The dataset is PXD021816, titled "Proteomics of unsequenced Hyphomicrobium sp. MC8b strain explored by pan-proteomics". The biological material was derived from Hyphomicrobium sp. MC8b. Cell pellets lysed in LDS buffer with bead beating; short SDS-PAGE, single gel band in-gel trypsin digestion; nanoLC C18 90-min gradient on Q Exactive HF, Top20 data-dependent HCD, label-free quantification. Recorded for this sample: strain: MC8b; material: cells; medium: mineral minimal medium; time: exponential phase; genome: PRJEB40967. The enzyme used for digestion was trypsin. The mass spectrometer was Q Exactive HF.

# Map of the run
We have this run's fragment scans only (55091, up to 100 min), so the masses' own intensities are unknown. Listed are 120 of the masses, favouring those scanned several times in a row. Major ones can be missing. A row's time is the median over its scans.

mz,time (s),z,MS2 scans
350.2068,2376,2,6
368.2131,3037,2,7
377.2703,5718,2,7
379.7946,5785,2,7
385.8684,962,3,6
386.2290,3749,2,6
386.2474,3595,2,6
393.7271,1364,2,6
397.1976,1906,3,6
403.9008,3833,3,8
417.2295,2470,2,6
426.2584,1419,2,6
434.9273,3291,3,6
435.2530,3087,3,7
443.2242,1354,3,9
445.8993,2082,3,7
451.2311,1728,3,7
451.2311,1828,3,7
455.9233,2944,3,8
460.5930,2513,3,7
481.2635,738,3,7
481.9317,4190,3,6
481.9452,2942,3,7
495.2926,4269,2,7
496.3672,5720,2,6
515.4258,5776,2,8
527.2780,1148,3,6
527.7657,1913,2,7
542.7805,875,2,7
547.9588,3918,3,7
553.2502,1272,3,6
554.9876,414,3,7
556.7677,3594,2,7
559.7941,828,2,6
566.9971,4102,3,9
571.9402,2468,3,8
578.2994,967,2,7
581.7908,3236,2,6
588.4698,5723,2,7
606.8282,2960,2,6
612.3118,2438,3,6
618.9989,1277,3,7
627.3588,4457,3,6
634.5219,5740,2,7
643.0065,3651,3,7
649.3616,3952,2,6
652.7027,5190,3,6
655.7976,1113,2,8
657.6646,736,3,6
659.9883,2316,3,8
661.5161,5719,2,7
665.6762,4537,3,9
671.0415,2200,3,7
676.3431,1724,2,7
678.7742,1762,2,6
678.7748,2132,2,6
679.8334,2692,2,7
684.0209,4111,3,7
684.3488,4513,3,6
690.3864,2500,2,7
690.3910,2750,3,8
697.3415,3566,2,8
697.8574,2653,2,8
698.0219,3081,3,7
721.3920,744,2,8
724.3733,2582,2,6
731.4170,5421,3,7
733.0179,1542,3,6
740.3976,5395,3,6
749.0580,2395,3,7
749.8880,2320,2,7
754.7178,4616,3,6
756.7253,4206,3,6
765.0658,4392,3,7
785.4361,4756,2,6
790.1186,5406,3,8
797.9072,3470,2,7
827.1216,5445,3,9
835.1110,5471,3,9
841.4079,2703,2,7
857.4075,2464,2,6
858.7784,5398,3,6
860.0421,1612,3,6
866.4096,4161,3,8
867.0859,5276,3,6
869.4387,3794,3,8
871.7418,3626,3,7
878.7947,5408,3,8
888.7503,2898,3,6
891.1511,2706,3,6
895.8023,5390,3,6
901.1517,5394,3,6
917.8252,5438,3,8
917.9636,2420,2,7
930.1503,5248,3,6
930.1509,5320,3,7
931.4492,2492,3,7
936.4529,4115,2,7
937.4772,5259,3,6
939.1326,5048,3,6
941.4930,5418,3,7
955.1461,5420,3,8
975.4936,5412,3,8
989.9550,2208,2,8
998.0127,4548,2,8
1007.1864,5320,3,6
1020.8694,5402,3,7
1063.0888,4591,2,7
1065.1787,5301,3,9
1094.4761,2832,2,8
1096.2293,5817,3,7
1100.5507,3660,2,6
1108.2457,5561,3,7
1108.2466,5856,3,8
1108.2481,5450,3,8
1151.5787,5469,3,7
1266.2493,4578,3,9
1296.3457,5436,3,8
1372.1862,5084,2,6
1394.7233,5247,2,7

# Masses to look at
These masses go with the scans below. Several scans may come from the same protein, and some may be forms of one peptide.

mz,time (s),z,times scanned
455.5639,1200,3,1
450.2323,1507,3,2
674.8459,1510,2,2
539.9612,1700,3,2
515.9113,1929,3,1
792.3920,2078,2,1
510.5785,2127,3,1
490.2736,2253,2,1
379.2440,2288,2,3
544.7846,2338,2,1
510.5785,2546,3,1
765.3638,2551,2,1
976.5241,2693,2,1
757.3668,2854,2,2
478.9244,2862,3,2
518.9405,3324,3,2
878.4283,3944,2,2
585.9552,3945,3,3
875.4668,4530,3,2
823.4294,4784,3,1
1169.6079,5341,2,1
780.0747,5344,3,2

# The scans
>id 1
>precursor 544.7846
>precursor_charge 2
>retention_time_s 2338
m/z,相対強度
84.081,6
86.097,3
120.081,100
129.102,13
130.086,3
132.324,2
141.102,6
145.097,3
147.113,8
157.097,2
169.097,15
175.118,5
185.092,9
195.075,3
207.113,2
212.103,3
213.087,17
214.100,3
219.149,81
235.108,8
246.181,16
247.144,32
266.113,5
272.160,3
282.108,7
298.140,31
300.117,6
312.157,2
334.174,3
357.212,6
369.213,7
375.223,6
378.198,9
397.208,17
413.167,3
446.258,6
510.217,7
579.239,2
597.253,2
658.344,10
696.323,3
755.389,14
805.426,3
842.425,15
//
Interpretation: VFSPDPAEVK
Certainty: 99%
Competing matches: none close
Source protein: HpcH/HpaI aldolase (HYPDE_30183, N0BB05, Hyphomicrobium denitrificans)
Marked peaks: y(1) 147.113 | y(2) 246.181 | y(3) 375.223 | y(4) 446.258 | y(5)²⁺ 272.160 | y(6) 658.344 | y(7) 755.389 | y(7)²⁺ 378.198 | y(8) 842.425 | b(2) 247.144 | b(3) 334.174 | y(1)-H2O 129.102 | y(1)-NH3 130.086 | y(3)-H2O 357.212 | a(2) 219.149 | internal PA-CO 141.102 | internal SP-CO 157.097 | internal PA 169.097 | internal SP 185.092 | internal FS-CO 207.113 | internal PD 213.087 | internal FS 235.108 | internal SPD-H2O 282.108 | internal PAE 298.140 | internal SPD 300.117 | internal PAEV 397.208 | internal DPAE 413.167 | internal PDPAE 510.217 | imm(K-NH3) 84.081 | imm(F) 120.081

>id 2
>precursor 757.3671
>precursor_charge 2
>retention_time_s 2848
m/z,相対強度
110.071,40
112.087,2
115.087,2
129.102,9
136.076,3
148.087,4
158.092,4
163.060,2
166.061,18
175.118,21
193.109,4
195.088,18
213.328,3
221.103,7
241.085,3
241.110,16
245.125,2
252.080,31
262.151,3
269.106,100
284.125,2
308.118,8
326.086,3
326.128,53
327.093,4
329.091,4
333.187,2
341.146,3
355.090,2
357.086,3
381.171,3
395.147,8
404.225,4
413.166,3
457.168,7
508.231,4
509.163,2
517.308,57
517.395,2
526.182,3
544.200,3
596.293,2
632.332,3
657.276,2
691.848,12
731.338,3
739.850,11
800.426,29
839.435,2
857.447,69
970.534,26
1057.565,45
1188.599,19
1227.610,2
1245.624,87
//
Interpretation: MHGMSLGPADLAASR
Certainty: 99%
Competing matches: none close
Source protein: HpcH/HpaI aldolase (HYPDE_30183, N0BB05, Hyphomicrobium denitrificans)
Marked peaks: y(1) 175.118 | y(2) 262.151 | y(3) 333.187 | y(4) 404.225 | y(5) 517.308 | y(6) 632.332 | y(8) 800.426 | y(9) 857.447 | y(10) 970.534 | y(11) 1057.565 | y(12) 1188.599 | y(13) 1245.624 | y(14)²⁺ 691.848 | b(2) 269.106 | b(3) 326.128 | b(4) 457.168 | b(5) 544.200 | y(1)-NH3 158.092 | y(2)-NH3 245.125 | y(9)-H2O 839.435 | y(13)-H2O 1227.610 | b(3)-H2O 308.118 | a(2) 241.110 | internal HG 195.088 | internal PAD 284.125 | internal GPAD 341.146 | imm(H) 110.071 | imm(R-NH3) 112.087

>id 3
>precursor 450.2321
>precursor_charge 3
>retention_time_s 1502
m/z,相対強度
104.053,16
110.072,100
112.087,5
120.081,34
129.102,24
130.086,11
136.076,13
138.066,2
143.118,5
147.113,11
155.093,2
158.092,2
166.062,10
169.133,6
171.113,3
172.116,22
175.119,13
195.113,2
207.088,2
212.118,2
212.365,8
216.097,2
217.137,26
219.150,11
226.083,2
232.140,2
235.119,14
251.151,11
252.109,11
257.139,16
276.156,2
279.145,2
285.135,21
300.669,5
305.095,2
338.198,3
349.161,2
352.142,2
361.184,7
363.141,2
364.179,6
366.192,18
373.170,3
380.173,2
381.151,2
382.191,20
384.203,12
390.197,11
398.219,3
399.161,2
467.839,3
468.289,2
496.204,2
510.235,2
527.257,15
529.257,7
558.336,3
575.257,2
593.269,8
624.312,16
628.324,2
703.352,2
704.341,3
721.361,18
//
Interpretation: MIHFVPPHNEK
Certainty: 99%
Competing matches: none close
Source protein: HpcH/HpaI aldolase (HYPDE_30183, N0BB05, Hyphomicrobium denitrificans)
Marked peaks: y(1) 147.113 | y(2) 276.156 | y(3) 390.197 | y(4) 527.257 | y(5) 624.312 | y(6) 721.361 | y(6)²⁺ 361.184 | b(3) 382.191 | b(4) 529.257 | b(5) 628.324 | y(1)-H2O 129.102 | y(1)-NH3 130.086 | y(3)-NH3 373.170 | y(4)-NH3 510.235 | y(6)-H2O 703.352 | y(6)-NH3 704.341 | b(3)-H2O 364.179 | b(10)-NH3²⁺ 593.269 | a(2) 217.137 | internal PP 195.113 | internal PH 235.119 | internal IH 251.151 | internal HN 252.109 | internal HF-CO 257.139 | internal HF 285.135 | internal PHN 349.161 | internal HNE-H2O 363.141 | internal HNE 381.151 | internal HFV 384.203 | internal IHF 398.219 | internal PPHNE 575.257 | imm(M) 104.053 | imm(H) 110.072 | imm(F) 120.081

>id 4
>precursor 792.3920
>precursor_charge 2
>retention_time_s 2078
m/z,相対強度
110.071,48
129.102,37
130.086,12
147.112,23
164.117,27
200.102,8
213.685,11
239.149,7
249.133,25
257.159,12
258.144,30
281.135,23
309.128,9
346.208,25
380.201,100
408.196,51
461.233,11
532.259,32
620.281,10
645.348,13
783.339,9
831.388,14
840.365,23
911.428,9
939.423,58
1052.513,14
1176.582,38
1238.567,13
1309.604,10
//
Interpretation: VGGGHPDYGVLADAQK
Certainty: 99%
Competing matches: none close
Source protein: a variant or close relative of HpcH/HpaI aldolase (HYPDE_30183, N0BB05, Hyphomicrobium denitrificans)
Marked peaks: y(1) 147.112 | y(3) 346.208 | y(4) 461.233 | y(5) 532.259 | y(6) 645.348 | y(11) 1176.582 | b(5) 408.196 | b(7) 620.281 | b(8) 783.339 | b(9) 840.365 | b(10) 939.423 | b(11) 1052.513 | b(13) 1238.567 | b(14) 1309.604 | y(1)-NH3 130.086 | y(2)-H2O 257.159 | y(2)-NH3 258.144 | a(2) 129.102 | a(5) 380.201 | a(10) 911.428 | internal AQ 200.102 | internal GGGH 309.128 | imm(H) 110.071

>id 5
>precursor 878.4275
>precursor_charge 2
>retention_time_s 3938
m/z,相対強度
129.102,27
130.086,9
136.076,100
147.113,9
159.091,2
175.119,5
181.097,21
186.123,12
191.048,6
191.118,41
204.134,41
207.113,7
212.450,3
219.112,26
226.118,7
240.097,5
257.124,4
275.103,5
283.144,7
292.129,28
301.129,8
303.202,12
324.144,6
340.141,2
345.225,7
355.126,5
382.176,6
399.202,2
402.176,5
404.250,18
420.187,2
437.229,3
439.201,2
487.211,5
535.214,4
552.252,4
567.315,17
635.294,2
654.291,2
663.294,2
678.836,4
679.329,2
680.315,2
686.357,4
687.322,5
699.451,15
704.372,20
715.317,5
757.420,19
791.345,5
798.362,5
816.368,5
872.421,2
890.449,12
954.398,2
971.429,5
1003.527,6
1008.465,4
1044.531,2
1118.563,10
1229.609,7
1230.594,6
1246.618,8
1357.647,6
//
Interpretation: AFYQQDLWHYTVGK
Certainty: 99%
Competing matches: none close
Source protein: a variant or close relative of HpcH/HpaI aldolase (HYPDE_30183, N0BB05, Hyphomicrobium denitrificans)
Marked peaks: y(1) 147.113 | y(2) 204.134 | y(3) 303.202 | y(4) 404.250 | y(5) 567.315 | y(6) 704.372 | y(7) 890.449 | y(8) 1003.527 | y(9) 1118.563 | y(10) 1246.618 | b(2) 219.112 | b(3) 382.176 | y(1)-H2O 129.102 | y(1)-NH3 130.086 | y(2)-H2O 186.123 | y(6)-H2O 686.357 | y(11)-NH3 1357.647 | y(11)-H2O²⁺ 678.836 | y(11)-NH3²⁺ 679.329 | a(2) 191.118 | internal QQ 257.124 | internal YQ 292.129 | internal HY 301.129 | internal WH 324.144 | internal HYT 402.176 | internal YQQ 420.187 | internal LWH 437.229 | internal FYQ 439.201 | internal WHY 487.211 | internal YQQD 535.214 | internal DLWH 552.252 | imm(Y) 136.076 | imm(W) 159.091

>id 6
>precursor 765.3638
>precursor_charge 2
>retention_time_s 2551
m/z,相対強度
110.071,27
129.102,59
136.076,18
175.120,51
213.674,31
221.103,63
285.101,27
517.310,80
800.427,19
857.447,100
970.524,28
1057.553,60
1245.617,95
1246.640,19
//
Compared with scan 2, this peptide measures about 15.99 Da heavier. Shared peaks include that scan's y(1), y(5), y(8), y(9), y(10), y(11) and y(13). Shifted by that mass: that scan's b(2) to 285.101.
Interpretation: M(ox)HGMSLGPADLAASR
Certainty: 99%
Competing matches: none close
Source protein: HpcH/HpaI aldolase (HYPDE_30183, N0BB05, Hyphomicrobium denitrificans)
Marked peaks: y(1) 175.120 | y(5) 517.310 | y(8) 800.427 | y(9) 857.447 | y(10) 970.524 | y(11) 1057.553 | y(13) 1245.617 | b(2) 285.101 | b(2)-CH4SO 221.103 | imm(H) 110.071

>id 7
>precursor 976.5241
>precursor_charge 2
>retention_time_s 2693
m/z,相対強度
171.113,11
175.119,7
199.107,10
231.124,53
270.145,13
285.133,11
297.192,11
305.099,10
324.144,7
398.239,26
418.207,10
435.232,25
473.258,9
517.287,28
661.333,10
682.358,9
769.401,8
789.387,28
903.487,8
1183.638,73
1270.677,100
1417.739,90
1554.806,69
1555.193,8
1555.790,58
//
Interpretation: TPAKHFSPLAIGAPEPYR
Certainty: 99%
Competing matches: none close
Source protein: HpcH/HpaI aldolase (HYPDE_30183, N0BB05, Hyphomicrobium denitrificans)
Marked peaks: y(1) 175.119 | y(3) 435.232 | y(5) 661.333 | y(7) 789.387 | y(11) 1183.638 | y(12) 1270.677 | y(13) 1417.739 | y(14) 1554.806 | b(2) 199.107 | b(3) 270.145 | b(4) 398.239 | b(6) 682.358 | b(7) 769.401 | y(3)-NH3 418.207 | b(5)-H2O 517.287 | a(2) 171.113 | internal HF 285.133 | internal PAK 297.192

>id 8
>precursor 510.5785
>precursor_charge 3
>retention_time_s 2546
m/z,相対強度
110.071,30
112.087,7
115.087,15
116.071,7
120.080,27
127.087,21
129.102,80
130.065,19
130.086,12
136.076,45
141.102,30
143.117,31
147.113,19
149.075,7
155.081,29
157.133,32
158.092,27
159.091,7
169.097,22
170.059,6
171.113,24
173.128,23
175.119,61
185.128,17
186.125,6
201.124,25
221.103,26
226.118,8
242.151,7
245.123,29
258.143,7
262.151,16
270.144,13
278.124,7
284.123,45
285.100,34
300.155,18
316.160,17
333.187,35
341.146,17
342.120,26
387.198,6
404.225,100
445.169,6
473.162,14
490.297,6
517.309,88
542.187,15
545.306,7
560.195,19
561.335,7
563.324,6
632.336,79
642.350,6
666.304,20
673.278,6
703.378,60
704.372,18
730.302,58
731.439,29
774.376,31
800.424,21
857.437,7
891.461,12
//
The same neutral mass as scan 6, in a different charge state and at about the same time. Recurring here: that scan's b(2), y(1), y(5) and y(8).
Interpretation: M(ox)HGMSLGPADLAASR
Certainty: 98%
Competing matches: none close
Source protein: HpcH/HpaI aldolase (HYPDE_30183, N0BB05, Hyphomicrobium denitrificans)
Marked peaks: y(1) 175.119 | y(2) 262.151 | y(3) 333.187 | y(4) 404.225 | y(5) 517.309 | y(6) 632.336 | y(7) 703.378 | y(8) 800.424 | b(2) 285.100 | b(3) 342.120 | b(4) 473.162 | b(5) 560.195 | b(6) 673.278 | b(7) 730.302 | y(1)-NH3 158.092 | y(2)-NH3 245.123 | y(3)-NH3 316.160 | y(4)-NH3 387.198 | b(2)-CH4SO 221.103 | b(3)-CH4SO 278.124 | b(5)-H2O 542.187 | b(7)-CH4SO 666.304 | a(4) 445.169 | internal GP-CO 127.087 | internal PA-CO 141.102 | internal LG-CO 143.117 | internal GP 155.081 | internal LA-CO 157.133 | internal PA 169.097 | internal LG 171.113 | internal SL-CO 173.128 | internal LA 185.128 | internal SL 201.124 | internal GPA 226.118 | internal SLG 258.143 | internal PAD 284.123 | internal ADL 300.155 | internal GPAD 341.146 | imm(H) 110.071 | imm(R-NH3) 112.087

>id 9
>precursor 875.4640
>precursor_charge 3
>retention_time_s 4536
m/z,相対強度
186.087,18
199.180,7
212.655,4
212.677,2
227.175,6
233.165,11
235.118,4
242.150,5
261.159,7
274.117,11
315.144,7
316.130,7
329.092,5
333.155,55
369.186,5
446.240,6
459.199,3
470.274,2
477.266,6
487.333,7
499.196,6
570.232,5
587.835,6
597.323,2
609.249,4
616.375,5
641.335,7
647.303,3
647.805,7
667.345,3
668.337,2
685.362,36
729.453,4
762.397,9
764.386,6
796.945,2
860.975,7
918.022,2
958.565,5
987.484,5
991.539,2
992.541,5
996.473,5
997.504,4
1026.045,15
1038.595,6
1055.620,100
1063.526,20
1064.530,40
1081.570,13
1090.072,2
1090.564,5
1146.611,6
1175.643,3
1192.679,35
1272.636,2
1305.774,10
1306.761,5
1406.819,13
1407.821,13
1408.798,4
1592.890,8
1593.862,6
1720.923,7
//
Interpretation: no confident match

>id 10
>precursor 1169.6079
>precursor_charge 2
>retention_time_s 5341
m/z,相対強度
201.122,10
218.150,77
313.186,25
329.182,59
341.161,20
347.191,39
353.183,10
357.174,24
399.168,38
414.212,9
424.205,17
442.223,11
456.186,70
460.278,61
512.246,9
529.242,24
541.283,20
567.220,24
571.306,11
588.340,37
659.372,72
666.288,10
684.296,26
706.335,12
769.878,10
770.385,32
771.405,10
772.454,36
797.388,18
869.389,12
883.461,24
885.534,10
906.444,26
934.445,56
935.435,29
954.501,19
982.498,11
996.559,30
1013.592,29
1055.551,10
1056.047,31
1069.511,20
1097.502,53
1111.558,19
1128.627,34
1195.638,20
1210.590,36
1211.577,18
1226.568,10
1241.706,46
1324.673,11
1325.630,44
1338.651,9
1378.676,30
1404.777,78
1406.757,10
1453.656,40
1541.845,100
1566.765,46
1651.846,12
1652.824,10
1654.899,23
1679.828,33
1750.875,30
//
Interpretation: VEGPWDIHYLDQLLAQLEAK
Certainty: 99%
Competing matches: none close
Source protein: HpcH/HpaI aldolase (HYPDE_30183, N0BB05, Hyphomicrobium denitrificans)
Marked peaks: y(2) 218.150 | y(3) 347.191 | y(4) 460.278 | y(5) 588.340 | y(6) 659.372 | y(7) 772.454 | y(8) 885.534 | y(9) 1013.592 | y(10) 1128.627 | y(11) 1241.706 | y(12) 1404.777 | y(13) 1541.845 | y(13)²⁺ 771.405 | y(14) 1654.899 | y(18)²⁺ 1055.551 | b(6) 684.296 | b(7) 797.388 | b(8) 934.445 | b(9) 1097.502 | b(10) 1210.590 | b(11) 1325.630 | b(12) 1453.656 | b(13) 1566.765 | b(14) 1679.828 | b(15) 1750.875 | y(3)-H2O 329.182 | y(5)-NH3 571.306 | y(9)-NH3 996.559 | y(19)-NH3²⁺ 1111.558 | b(6)-H2O 666.288 | a(2) 201.122 | a(8) 906.444 | a(9) 1069.511 | a(14) 1651.846 | internal LAQ 313.186 | internal GPW 341.161 | internal LDQ 357.174 | internal PWD 399.168 | internal IHY 414.212 | internal GPWD 456.186 | internal PWDI 512.246 | internal DIHY 529.242

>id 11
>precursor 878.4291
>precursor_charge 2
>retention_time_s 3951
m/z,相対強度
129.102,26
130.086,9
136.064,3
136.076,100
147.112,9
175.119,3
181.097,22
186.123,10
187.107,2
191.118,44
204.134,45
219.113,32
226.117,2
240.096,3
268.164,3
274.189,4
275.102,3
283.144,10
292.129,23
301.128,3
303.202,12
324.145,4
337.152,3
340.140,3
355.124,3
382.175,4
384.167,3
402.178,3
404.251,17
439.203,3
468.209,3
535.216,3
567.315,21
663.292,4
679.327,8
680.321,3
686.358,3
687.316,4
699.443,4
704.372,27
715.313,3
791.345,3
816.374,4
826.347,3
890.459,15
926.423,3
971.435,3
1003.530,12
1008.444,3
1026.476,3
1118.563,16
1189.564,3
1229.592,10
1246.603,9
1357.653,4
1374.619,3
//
The same precursor as scan 5 and at about the same time. Shared peaks include scan 5's y(3), y(4), y(5), y(6), y(7), y(8), y(9) and y(10).
Interpretation: AFYQQDLWHYTVGK
Certainty: 99%
Competing matches: none close
Source protein: a variant or close relative of HpcH/HpaI aldolase (HYPDE_30183, N0BB05, Hyphomicrobium denitrificans)
Marked peaks: y(1) 147.112 | y(2) 204.134 | y(3) 303.202 | y(4) 404.251 | y(5) 567.315 | y(6) 704.372 | y(7) 890.459 | y(8) 1003.530 | y(9) 1118.563 | y(10) 1246.603 | b(2) 219.113 | b(3) 382.175 | y(1)-H2O 129.102 | y(1)-NH3 130.086 | y(2)-H2O 186.123 | y(2)-NH3 187.107 | y(6)-H2O 686.358 | y(10)-NH3 1229.592 | y(11)-NH3 1357.653 | y(11)-NH3²⁺ 679.327 | a(2) 191.118 | internal YQ 292.129 | internal HY 301.128 | internal WH 324.145 | internal HYT-H2O 384.167 | internal HYT 402.178 | internal YQQD 535.216 | imm(Y) 136.076

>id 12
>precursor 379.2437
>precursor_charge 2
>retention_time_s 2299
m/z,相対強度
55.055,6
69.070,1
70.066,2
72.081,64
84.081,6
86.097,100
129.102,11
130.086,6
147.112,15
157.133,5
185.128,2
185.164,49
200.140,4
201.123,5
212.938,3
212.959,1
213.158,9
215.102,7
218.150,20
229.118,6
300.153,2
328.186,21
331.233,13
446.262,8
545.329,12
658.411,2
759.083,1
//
Interpretation: VIVDLAK
Certainty: 99%
Competing matches: none close
Source protein: HpcH/HpaI aldolase (HYPDE_30183, N0BB05, Hyphomicrobium denitrificans)
Marked peaks: y(1) 147.112 | y(2) 218.150 | y(3) 331.233 | y(4) 446.262 | y(5) 545.329 | y(6) 658.411 | b(2) 213.158 | y(1)-H2O 129.102 | y(1)-NH3 130.086 | y(2)-H2O 200.140 | y(2)-NH3 201.123 | a(2) 185.164 | internal LA-CO 157.133 | internal LA 185.128 | internal VD 215.102 | internal DL 229.118 | internal DLA 300.153 | internal IVD 328.186 | imm(V) 72.081 | imm(K-NH3) 84.081 | imm(L/I) 86.097

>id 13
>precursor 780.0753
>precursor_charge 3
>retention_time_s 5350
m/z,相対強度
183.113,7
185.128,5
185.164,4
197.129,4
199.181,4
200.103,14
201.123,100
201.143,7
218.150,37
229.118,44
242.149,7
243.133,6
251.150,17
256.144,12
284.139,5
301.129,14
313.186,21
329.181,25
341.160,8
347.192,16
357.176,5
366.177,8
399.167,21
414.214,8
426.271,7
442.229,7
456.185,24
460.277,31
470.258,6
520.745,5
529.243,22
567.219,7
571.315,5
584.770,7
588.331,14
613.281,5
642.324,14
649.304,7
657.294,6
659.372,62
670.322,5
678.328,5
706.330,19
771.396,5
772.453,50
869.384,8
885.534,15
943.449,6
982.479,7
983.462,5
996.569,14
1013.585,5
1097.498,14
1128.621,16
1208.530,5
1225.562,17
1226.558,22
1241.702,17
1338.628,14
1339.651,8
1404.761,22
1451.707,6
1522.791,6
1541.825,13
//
The same neutral mass as scan 10, at another charge and at about the same time. Shared peaks include that scan's y(6), y(7), y(8), y(9), y(10), y(11), y(12) and y(13).
Interpretation: VEGPWDIHYLDQLLAQLEAK
Certainty: 99%
Competing matches: none close
Source protein: HpcH/HpaI aldolase (HYPDE_30183, N0BB05, Hyphomicrobium denitrificans)
Marked peaks: y(2) 218.150 | y(3) 347.192 | y(4) 460.277 | y(5) 588.331 | y(6) 659.372 | y(7) 772.453 | y(8) 885.534 | y(9) 1013.585 | y(10) 1128.621 | y(11) 1241.702 | y(12) 1404.761 | y(13) 1541.825 | b(2) 229.118 | b(9) 1097.498 | y(3)-H2O 329.181 | y(5)-NH3 571.315 | y(9)-NH3 996.569 | a(2) 201.123 | internal LA 185.128 | internal AQ 200.103 | internal QL 242.149 | internal LE 243.133 | internal IH 251.150 | internal PW-CO 256.144 | internal PW 284.139 | internal HY 301.129 | internal LAQ 313.186 | internal GPW 341.160 | internal LDQ 357.176 | internal DIH 366.177 | internal PWD 399.167 | internal IHY 414.214 | internal QLLA 426.271 | internal AQLE 442.229 | internal GPWD 456.185 | internal LDQL 470.258 | internal PWDIH 649.304

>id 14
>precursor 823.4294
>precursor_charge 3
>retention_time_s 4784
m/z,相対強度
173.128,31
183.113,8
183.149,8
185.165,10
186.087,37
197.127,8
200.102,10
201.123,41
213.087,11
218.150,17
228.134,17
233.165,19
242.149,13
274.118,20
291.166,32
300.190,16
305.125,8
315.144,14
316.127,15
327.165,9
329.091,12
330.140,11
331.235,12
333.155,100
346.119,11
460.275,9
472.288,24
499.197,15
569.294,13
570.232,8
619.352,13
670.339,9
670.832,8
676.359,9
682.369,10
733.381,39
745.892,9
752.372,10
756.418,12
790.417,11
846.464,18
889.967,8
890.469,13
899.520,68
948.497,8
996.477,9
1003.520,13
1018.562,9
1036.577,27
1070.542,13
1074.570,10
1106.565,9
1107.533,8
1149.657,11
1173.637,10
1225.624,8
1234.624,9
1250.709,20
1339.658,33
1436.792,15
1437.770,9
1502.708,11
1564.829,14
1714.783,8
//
Interpretation: no confident match

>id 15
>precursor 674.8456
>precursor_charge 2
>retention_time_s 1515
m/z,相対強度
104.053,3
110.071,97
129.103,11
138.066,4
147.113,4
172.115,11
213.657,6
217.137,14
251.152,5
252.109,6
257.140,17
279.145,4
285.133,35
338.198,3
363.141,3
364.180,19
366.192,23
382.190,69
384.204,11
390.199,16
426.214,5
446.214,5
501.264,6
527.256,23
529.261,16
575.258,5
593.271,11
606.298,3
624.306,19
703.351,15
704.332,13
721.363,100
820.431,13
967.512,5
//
Same neutral mass as scan 3, at another charge and at about the same time. The peaks in common include that scan's b(3), b(4), y(1), y(3), y(4), y(5) and y(6).
Interpretation: MIHFVPPHNEK
Certainty: 99%
Competing matches: none close
Source protein: HpcH/HpaI aldolase (HYPDE_30183, N0BB05, Hyphomicrobium denitrificans)
Marked peaks: y(1) 147.113 | y(3) 390.199 | y(4) 527.256 | y(5) 624.306 | y(6) 721.363 | y(7) 820.431 | b(3) 382.190 | b(4) 529.261 | y(1)-H2O 129.103 | y(5)-H2O 606.298 | y(6)-H2O 703.351 | y(6)-NH3 704.332 | b(3)-H2O 364.180 | a(2) 217.137 | a(4) 501.264 | internal IH 251.152 | internal HN 252.109 | internal HF-CO 257.140 | internal HF 285.133 | internal HFV 384.204 | internal PPHN 446.214 | internal PPHNE 575.258 | imm(M) 104.053 | imm(H) 110.071

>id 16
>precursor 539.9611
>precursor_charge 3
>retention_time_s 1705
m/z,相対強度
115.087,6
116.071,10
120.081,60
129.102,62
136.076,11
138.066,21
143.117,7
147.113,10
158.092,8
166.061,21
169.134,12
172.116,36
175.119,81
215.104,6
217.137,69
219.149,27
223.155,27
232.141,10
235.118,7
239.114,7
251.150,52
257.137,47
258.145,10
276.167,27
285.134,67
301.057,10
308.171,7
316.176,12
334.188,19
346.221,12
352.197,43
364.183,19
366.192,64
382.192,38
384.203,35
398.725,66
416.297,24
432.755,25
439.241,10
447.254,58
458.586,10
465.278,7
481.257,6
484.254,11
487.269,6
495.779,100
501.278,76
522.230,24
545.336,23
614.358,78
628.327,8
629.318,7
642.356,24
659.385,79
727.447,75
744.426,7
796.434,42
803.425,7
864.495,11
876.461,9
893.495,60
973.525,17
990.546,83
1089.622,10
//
Against scan 15, this peptide measures about 269.18 Da heavier. The peaks in common include scan 15's b(3). Shifted by that mass: scan 15's y(1) to 416.297 (y(3) here), y(3) to 659.385 (y(5) here), y(4) to 796.434 (y(6) here), y(5) to 893.495 (y(7) here), y(6) to 990.546 (y(8) here).
Interpretation: MIHFVPPHNEKIR
Certainty: 99%
Competing matches: none close
Source protein: HpcH/HpaI aldolase (HYPDE_30183, N0BB05, Hyphomicrobium denitrificans)
Marked peaks: y(1) 175.119 | y(3) 416.297 | y(4) 545.336 | y(5) 659.385 | y(6) 796.434 | y(6)²⁺ 398.725 | y(7) 893.495 | y(7)²⁺ 447.254 | y(8) 990.546 | y(8)²⁺ 495.779 | y(9) 1089.622 | y(11)³⁺ 458.586 | b(3) 382.192 | b(5) 628.327 | y(1)-NH3 158.092 | y(5)-NH3 642.356 | y(7)-NH3 876.461 | y(8)-NH3 973.525 | y(8)-NH3²⁺ 487.269 | b(3)-H2O 364.183 | a(2) 217.137 | internal IH-CO 223.155 | internal PH 235.118 | internal IH 251.150 | internal HF-CO 257.137 | internal EK 258.145 | internal HF 285.134 | internal HFV 384.203 | internal HFVP 481.257 | imm(F) 120.081

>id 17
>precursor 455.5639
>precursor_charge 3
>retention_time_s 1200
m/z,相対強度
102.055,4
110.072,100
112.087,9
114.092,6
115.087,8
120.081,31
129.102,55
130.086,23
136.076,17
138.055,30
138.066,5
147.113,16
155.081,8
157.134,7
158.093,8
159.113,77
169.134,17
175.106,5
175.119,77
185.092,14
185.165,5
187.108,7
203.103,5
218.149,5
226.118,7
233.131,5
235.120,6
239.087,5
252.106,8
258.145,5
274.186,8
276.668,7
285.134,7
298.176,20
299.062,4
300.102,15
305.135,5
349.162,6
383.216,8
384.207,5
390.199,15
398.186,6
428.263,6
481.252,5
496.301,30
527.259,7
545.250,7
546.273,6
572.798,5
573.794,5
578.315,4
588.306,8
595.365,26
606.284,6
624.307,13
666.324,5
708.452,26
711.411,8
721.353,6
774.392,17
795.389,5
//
Compared with scan 15, this peptide measures about 15.99 Da heavier. The peaks in common include that scan's y(1), y(3), y(4), y(5) and y(6). Moved by the same mass: that scan's b(3) to 398.186, b(4) to 545.250.
Interpretation: M(ox)IHFVPPHNEK
Certainty: 98%
Competing matches: none close
Source protein: HpcH/HpaI aldolase (HYPDE_30183, N0BB05, Hyphomicrobium denitrificans)
Marked peaks: y(1) 147.113 | y(3) 390.199 | y(4) 527.259 | y(5) 624.307 | y(6) 721.353 | b(3) 398.186 | b(4) 545.250 | y(1)-H2O 129.102 | y(1)-NH3 130.086 | y(2)-H2O 258.145 | b(4)-CH4SO 481.252 | a(2) 233.131 | internal PHN 349.162 | imm(E) 102.055 | imm(H) 110.072 | imm(F) 120.081
Another precursor seems to contribute: TTLVIAHR/2 at m/z 455.78, with y(1) 175.119 | b(2) 203.103 | y(3) 383.216 | y(4) 496.301 | y(5) 595.365 | y(6) 708.452

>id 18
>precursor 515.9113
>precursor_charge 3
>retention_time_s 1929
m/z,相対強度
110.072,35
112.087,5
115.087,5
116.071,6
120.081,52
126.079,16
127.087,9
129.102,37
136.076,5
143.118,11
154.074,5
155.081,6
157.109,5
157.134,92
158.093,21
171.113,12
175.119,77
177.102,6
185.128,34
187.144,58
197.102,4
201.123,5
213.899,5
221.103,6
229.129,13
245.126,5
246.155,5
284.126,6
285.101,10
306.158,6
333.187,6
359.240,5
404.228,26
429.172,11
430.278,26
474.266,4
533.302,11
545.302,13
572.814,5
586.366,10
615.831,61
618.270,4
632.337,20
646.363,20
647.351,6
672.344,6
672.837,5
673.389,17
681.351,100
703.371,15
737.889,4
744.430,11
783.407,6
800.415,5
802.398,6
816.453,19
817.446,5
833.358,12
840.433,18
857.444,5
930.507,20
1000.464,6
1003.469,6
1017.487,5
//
Relative to scan 8, this peptide measures about 16.00 Da heavier. The peaks in common include scan 8's b(2), y(1), y(3), y(4), y(6), y(7) and y(8).
Interpretation: M(ox)HGM(ox)SLGPADLAASR
Certainty: 98%
Competing matches: none close
Source protein: HpcH/HpaI aldolase (HYPDE_30183, N0BB05, Hyphomicrobium denitrificans)
Marked peaks: y(1) 175.119 | y(3) 333.187 | y(4) 404.228 | y(6) 632.337 | y(7) 703.371 | y(8) 800.415 | y(9) 857.444 | b(2) 285.101 | y(1)-H2O 157.109 | y(1)-NH3 158.093 | y(2)-NH3 245.126 | y(8)-NH3 783.407 | b(2)-CH4SO 221.103 | imm(H) 110.072 | imm(R-NH3) 112.087
Another precursor seems to contribute: ALMSGRGEASGVAIAR/3 at m/z 515.94, with b(2) 185.128 | y(2) 246.155 | y(3) 359.240 | y(4) 430.278 | y(6) 586.366 | y(8) 744.430

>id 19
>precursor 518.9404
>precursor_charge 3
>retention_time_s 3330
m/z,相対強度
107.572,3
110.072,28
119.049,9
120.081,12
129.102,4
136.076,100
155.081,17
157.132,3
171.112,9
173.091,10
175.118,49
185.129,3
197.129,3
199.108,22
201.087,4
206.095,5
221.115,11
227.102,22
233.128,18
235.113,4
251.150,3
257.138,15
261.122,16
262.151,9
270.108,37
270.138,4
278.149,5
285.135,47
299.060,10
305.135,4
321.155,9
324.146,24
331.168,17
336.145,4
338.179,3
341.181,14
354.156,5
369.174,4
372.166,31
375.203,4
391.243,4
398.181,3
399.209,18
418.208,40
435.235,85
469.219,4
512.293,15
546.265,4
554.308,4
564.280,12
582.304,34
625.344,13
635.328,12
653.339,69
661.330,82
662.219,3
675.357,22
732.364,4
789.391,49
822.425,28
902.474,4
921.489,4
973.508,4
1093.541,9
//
Compared with scan 7, this peptide measures about 397.23 Da lighter. Shared peaks include scan 7's y(1), y(3), y(5) and y(7). Shifted by that mass: that scan's b(7) to 372.166 (b(3) here).
Interpretation: HFSPLAIGAPEPYR
Certainty: 99%
Competing matches: none close
Source protein: HpcH/HpaI aldolase (HYPDE_30183, N0BB05, Hyphomicrobium denitrificans)
Marked peaks: y(1) 175.118 | y(2) 338.179 | y(3) 435.235 | y(4) 564.280 | y(5) 661.330 | y(5)²⁺ 331.168 | y(6) 732.364 | y(7) 789.391 | y(8) 902.474 | y(9) 973.508 | b(2) 285.135 | b(3) 372.166 | b(4) 469.219 | b(4)²⁺ 235.113 | b(5) 582.304 | b(6) 653.339 | y(2)-NH3 321.155 | y(3)-NH3 418.208 | y(4)-H2O 546.265 | b(3)-H2O 354.156 | b(6)-H2O 635.328 | a(2) 257.138 | a(5) 554.308 | a(6) 625.344 | internal LA-CO 157.132 | internal IG 171.112 | internal LA 185.129 | internal PE-CO 199.108 | internal PE 227.102 | internal PY-CO 233.128 | internal PY 261.122 | imm(H) 110.072 | imm(F) 120.081 | imm(Y) 136.076

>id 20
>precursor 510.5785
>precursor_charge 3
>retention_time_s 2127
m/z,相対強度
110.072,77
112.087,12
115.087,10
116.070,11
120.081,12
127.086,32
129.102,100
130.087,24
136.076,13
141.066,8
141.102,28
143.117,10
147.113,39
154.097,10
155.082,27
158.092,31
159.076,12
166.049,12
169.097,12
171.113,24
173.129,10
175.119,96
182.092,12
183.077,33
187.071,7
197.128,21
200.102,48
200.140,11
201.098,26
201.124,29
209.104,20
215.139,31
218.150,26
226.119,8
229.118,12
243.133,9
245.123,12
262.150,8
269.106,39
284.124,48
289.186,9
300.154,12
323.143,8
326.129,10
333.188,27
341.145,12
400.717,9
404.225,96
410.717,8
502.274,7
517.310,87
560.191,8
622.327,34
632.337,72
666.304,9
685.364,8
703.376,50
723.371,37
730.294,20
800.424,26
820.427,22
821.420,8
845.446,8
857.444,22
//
The same precursor as scan 8, but 7 min earlier. A modification may sit on another residue here, which would move the fragments between the two sites. Recurring here: that scan's y(1), y(2), y(3), y(4), y(5), y(6), y(7) and y(8).
Interpretation: MHGM(ox)SLGPADLAASR
Certainty: 98%
Competing matches: none close
Source protein: HpcH/HpaI aldolase (HYPDE_30183, N0BB05, Hyphomicrobium denitrificans)
Marked peaks: y(1) 175.119 | y(2) 262.150 | y(3) 333.188 | y(4) 404.225 | y(5) 517.310 | y(6) 632.337 | y(7) 703.376 | y(8) 800.424 | y(8)²⁺ 400.717 | y(9) 857.444 | b(2) 269.106 | b(3) 326.129 | b(5) 560.191 | b(7) 730.294 | y(1)-NH3 158.092 | y(2)-NH3 245.123 | y(7)-H2O 685.364 | b(7)-CH4SO 666.304 | internal GP-CO 127.086 | internal AS-H2O 141.066 | internal PA-CO 141.102 | internal LG-CO 143.117 | internal GP 155.082 | internal AS 159.076 | internal PA 169.097 | internal LG 171.113 | internal SL-CO 173.129 | internal AD 187.071 | internal SL 201.124 | internal GPA 226.119 | internal DL 229.118 | internal PAD 284.124 | internal ADL 300.154 | internal GPAD 341.145 | imm(H) 110.072 | imm(R-NH3) 112.087

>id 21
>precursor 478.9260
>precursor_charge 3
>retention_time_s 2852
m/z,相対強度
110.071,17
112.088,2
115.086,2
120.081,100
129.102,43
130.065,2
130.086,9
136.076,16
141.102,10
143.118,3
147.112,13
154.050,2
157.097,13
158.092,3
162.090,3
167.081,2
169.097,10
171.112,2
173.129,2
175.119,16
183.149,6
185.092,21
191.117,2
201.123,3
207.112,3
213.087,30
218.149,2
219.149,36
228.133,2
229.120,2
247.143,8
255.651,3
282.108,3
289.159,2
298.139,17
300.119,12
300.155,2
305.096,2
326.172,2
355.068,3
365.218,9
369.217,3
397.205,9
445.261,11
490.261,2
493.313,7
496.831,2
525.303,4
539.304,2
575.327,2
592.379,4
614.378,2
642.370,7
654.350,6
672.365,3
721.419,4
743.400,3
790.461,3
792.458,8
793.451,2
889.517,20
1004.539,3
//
Compared with scan 1, the neutral mass is about 346.20 Da heavier. The peaks in common include scan 1's b(2) and y(1). Moved by the same mass, divided by the ion's charge: scan 1's y(2) to 592.379 (y(5) here), y(3) to 721.419 (y(6) here), y(4) to 792.458 (y(7) here), y(5)²⁺ to 445.261 (y(8)²⁺ here), y(6) to 1004.539 (y(9) here).
Interpretation: VFSPDPAEVKFAK
Certainty: 99%
Competing matches: none close
Source protein: HpcH/HpaI aldolase (HYPDE_30183, N0BB05, Hyphomicrobium denitrificans)
Marked peaks: y(1) 147.112 | y(2) 218.149 | y(3) 365.218 | y(4) 493.313 | y(5) 592.379 | y(6) 721.419 | y(7) 792.458 | y(8) 889.517 | y(8)²⁺ 445.261 | y(9) 1004.539 | b(2) 247.143 | y(1)-H2O 129.102 | y(1)-NH3 130.086 | y(2)-NH3 201.123 | a(2) 219.149 | internal PA-CO 141.102 | internal SP-CO 157.097 | internal SP-H2O 167.081 | internal PA 169.097 | internal SP 185.092 | internal PD 213.087 | internal EV 229.120 | internal SPD-H2O 282.108 | internal PAE 298.139 | internal SPD 300.119 | internal AEV 300.155 | internal PAEV 397.205 | internal PAEVK 525.303 | internal PAEVKF 672.365 | imm(F) 120.081

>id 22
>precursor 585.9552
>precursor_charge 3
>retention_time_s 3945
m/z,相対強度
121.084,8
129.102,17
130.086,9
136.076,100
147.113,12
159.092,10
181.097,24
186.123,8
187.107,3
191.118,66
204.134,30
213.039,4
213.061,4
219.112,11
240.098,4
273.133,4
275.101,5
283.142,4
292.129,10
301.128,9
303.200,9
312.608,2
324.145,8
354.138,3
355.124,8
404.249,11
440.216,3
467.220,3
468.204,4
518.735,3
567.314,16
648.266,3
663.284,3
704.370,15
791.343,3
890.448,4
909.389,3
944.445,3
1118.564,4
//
The same neutral mass as scan 11, in a different charge state and at about the same time. Shared peaks include scan 11's y(1), y(2), y(3), y(4), y(5), y(6), y(7) and y(9).
Interpretation: AFYQQDLWHYTVGK
Certainty: 99%
Competing matches: none close
Source protein: a variant or close relative of HpcH/HpaI aldolase (HYPDE_30183, N0BB05, Hyphomicrobium denitrificans)
Marked peaks: y(1) 147.113 | y(2) 204.134 | y(3) 303.200 | y(4) 404.249 | y(5) 567.314 | y(6) 704.370 | y(7) 890.448 | y(9) 1118.564 | b(2) 219.112 | y(1)-H2O 129.102 | y(1)-NH3 130.086 | y(2)-H2O 186.123 | y(2)-NH3 187.107 | a(2) 191.118 | internal HY-CO 273.133 | internal YQ 292.129 | internal HY 301.128 | internal WH 324.145 | imm(Y) 136.076 | imm(W) 159.092

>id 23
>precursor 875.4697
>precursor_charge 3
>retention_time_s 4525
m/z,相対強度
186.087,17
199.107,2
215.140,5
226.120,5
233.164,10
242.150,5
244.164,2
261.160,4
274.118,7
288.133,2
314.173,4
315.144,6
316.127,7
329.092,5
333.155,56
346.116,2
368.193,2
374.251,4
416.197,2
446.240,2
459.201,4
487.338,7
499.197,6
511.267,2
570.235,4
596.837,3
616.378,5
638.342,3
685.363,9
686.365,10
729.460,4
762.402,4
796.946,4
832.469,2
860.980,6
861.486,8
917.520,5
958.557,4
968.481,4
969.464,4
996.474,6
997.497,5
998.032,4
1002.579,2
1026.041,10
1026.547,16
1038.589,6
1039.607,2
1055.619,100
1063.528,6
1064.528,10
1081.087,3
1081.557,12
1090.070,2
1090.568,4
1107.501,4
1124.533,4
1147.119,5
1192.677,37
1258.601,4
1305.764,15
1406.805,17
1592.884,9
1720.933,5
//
Interpretation: not identified

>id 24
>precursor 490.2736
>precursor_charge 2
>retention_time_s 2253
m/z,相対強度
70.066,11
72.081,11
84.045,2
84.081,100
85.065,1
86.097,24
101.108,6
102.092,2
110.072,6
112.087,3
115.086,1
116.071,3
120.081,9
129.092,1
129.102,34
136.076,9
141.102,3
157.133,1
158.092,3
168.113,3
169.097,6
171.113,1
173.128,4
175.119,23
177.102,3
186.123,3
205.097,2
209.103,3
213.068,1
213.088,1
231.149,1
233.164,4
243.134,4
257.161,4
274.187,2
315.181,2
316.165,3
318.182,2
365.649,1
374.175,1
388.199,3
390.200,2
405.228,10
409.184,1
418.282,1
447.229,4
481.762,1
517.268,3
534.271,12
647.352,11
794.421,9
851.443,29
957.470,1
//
Interpretation: KGFIQ(deam)MVR
Certainty: 99%
Competing matches: none close
Source protein: a variant or close relative of HpcH/HpaI aldolase (HYPDE_30183, N0BB05, Hyphomicrobium denitrificans)
Marked peaks: y(1) 175.119 | y(2) 274.187 | y(3) 405.228 | y(4) 534.271 | y(5) 647.352 | y(6) 794.421 | y(7) 851.443 | b(2) 186.123 | y(1)-NH3 158.092 | y(2)-NH3 257.161 | y(3)-NH3 388.199 | b(2)-H2O 168.113 | b(2)-NH3 169.097 | b(3)-H2O 315.181 | b(3)-NH3 316.165 | a(1) 101.108 | prec-NH3²⁺ 481.762 | internal GF-CO 177.102 | internal GF 205.097 | internal IQ(deam) 243.134 | internal GFI 318.182 | internal IQ(deam)M 374.175 | internal FIQ(deam) 390.200 | imm(V) 72.081 | imm(K-NH3) 84.081 | imm(L/I) 86.097 | imm(R-NH3) 112.087 | imm(F) 120.081

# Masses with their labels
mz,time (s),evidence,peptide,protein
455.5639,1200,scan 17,M(ox)IHFVPPHNEK,HpcH/HpaI aldolase (N0BB05)
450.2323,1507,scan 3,MIHFVPPHNEK,HpcH/HpaI aldolase (N0BB05)
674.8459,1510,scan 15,MIHFVPPHNEK,HpcH/HpaI aldolase (N0BB05)
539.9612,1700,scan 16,MIHFVPPHNEKIR,HpcH/HpaI aldolase (N0BB05)
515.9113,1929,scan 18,M(ox)HGM(ox)SLGPADLAASR,HpcH/HpaI aldolase (N0BB05)
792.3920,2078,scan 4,VGGGHPDYGVLADAQK,a variant or close relative of HpcH/HpaI aldolase (N0BB05)
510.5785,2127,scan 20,MHGM(ox)SLGPADLAASR,HpcH/HpaI aldolase (N0BB05)
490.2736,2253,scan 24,KGFIQ(deam)MVR,a variant or close relative of HpcH/HpaI aldolase (N0BB05)
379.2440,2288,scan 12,VIVDLAK,HpcH/HpaI aldolase (N0BB05)
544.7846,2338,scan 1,VFSPDPAEVK,HpcH/HpaI aldolase (N0BB05)
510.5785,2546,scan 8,M(ox)HGMSLGPADLAASR,HpcH/HpaI aldolase (N0BB05)
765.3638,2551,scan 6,M(ox)HGMSLGPADLAASR,HpcH/HpaI aldolase (N0BB05)
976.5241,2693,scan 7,TPAKHFSPLAIGAPEPYR,HpcH/HpaI aldolase (N0BB05)
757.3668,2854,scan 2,MHGMSLGPADLAASR,HpcH/HpaI aldolase (N0BB05)
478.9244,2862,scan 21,VFSPDPAEVKFAK,HpcH/HpaI aldolase (N0BB05)
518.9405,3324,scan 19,HFSPLAIGAPEPYR,HpcH/HpaI aldolase (N0BB05)
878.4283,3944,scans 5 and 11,AFYQQDLWHYTVGK,a variant or close relative of HpcH/HpaI aldolase (N0BB05)
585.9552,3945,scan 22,AFYQQDLWHYTVGK,a variant or close relative of HpcH/HpaI aldolase (N0BB05)
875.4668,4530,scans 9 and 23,no label,-
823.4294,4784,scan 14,no label,-
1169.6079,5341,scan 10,VEGPWDIHYLDQLLAQLEAK,HpcH/HpaI aldolase (N0BB05)
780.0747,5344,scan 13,VEGPWDIHYLDQLLAQLEAK,HpcH/HpaI aldolase (N0BB05)

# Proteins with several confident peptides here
- Scans 1, 2, 3, 4, 5, 6, 7, 8, 10, 11, 12, 13, 15, 16, 17, 18, 19, 20, 21, 22 and 24: 12 peptides of HpcH/HpaI aldolase (HYPDE_30183, N0BB05, Hyphomicrobium denitrificans) or of its close relatives.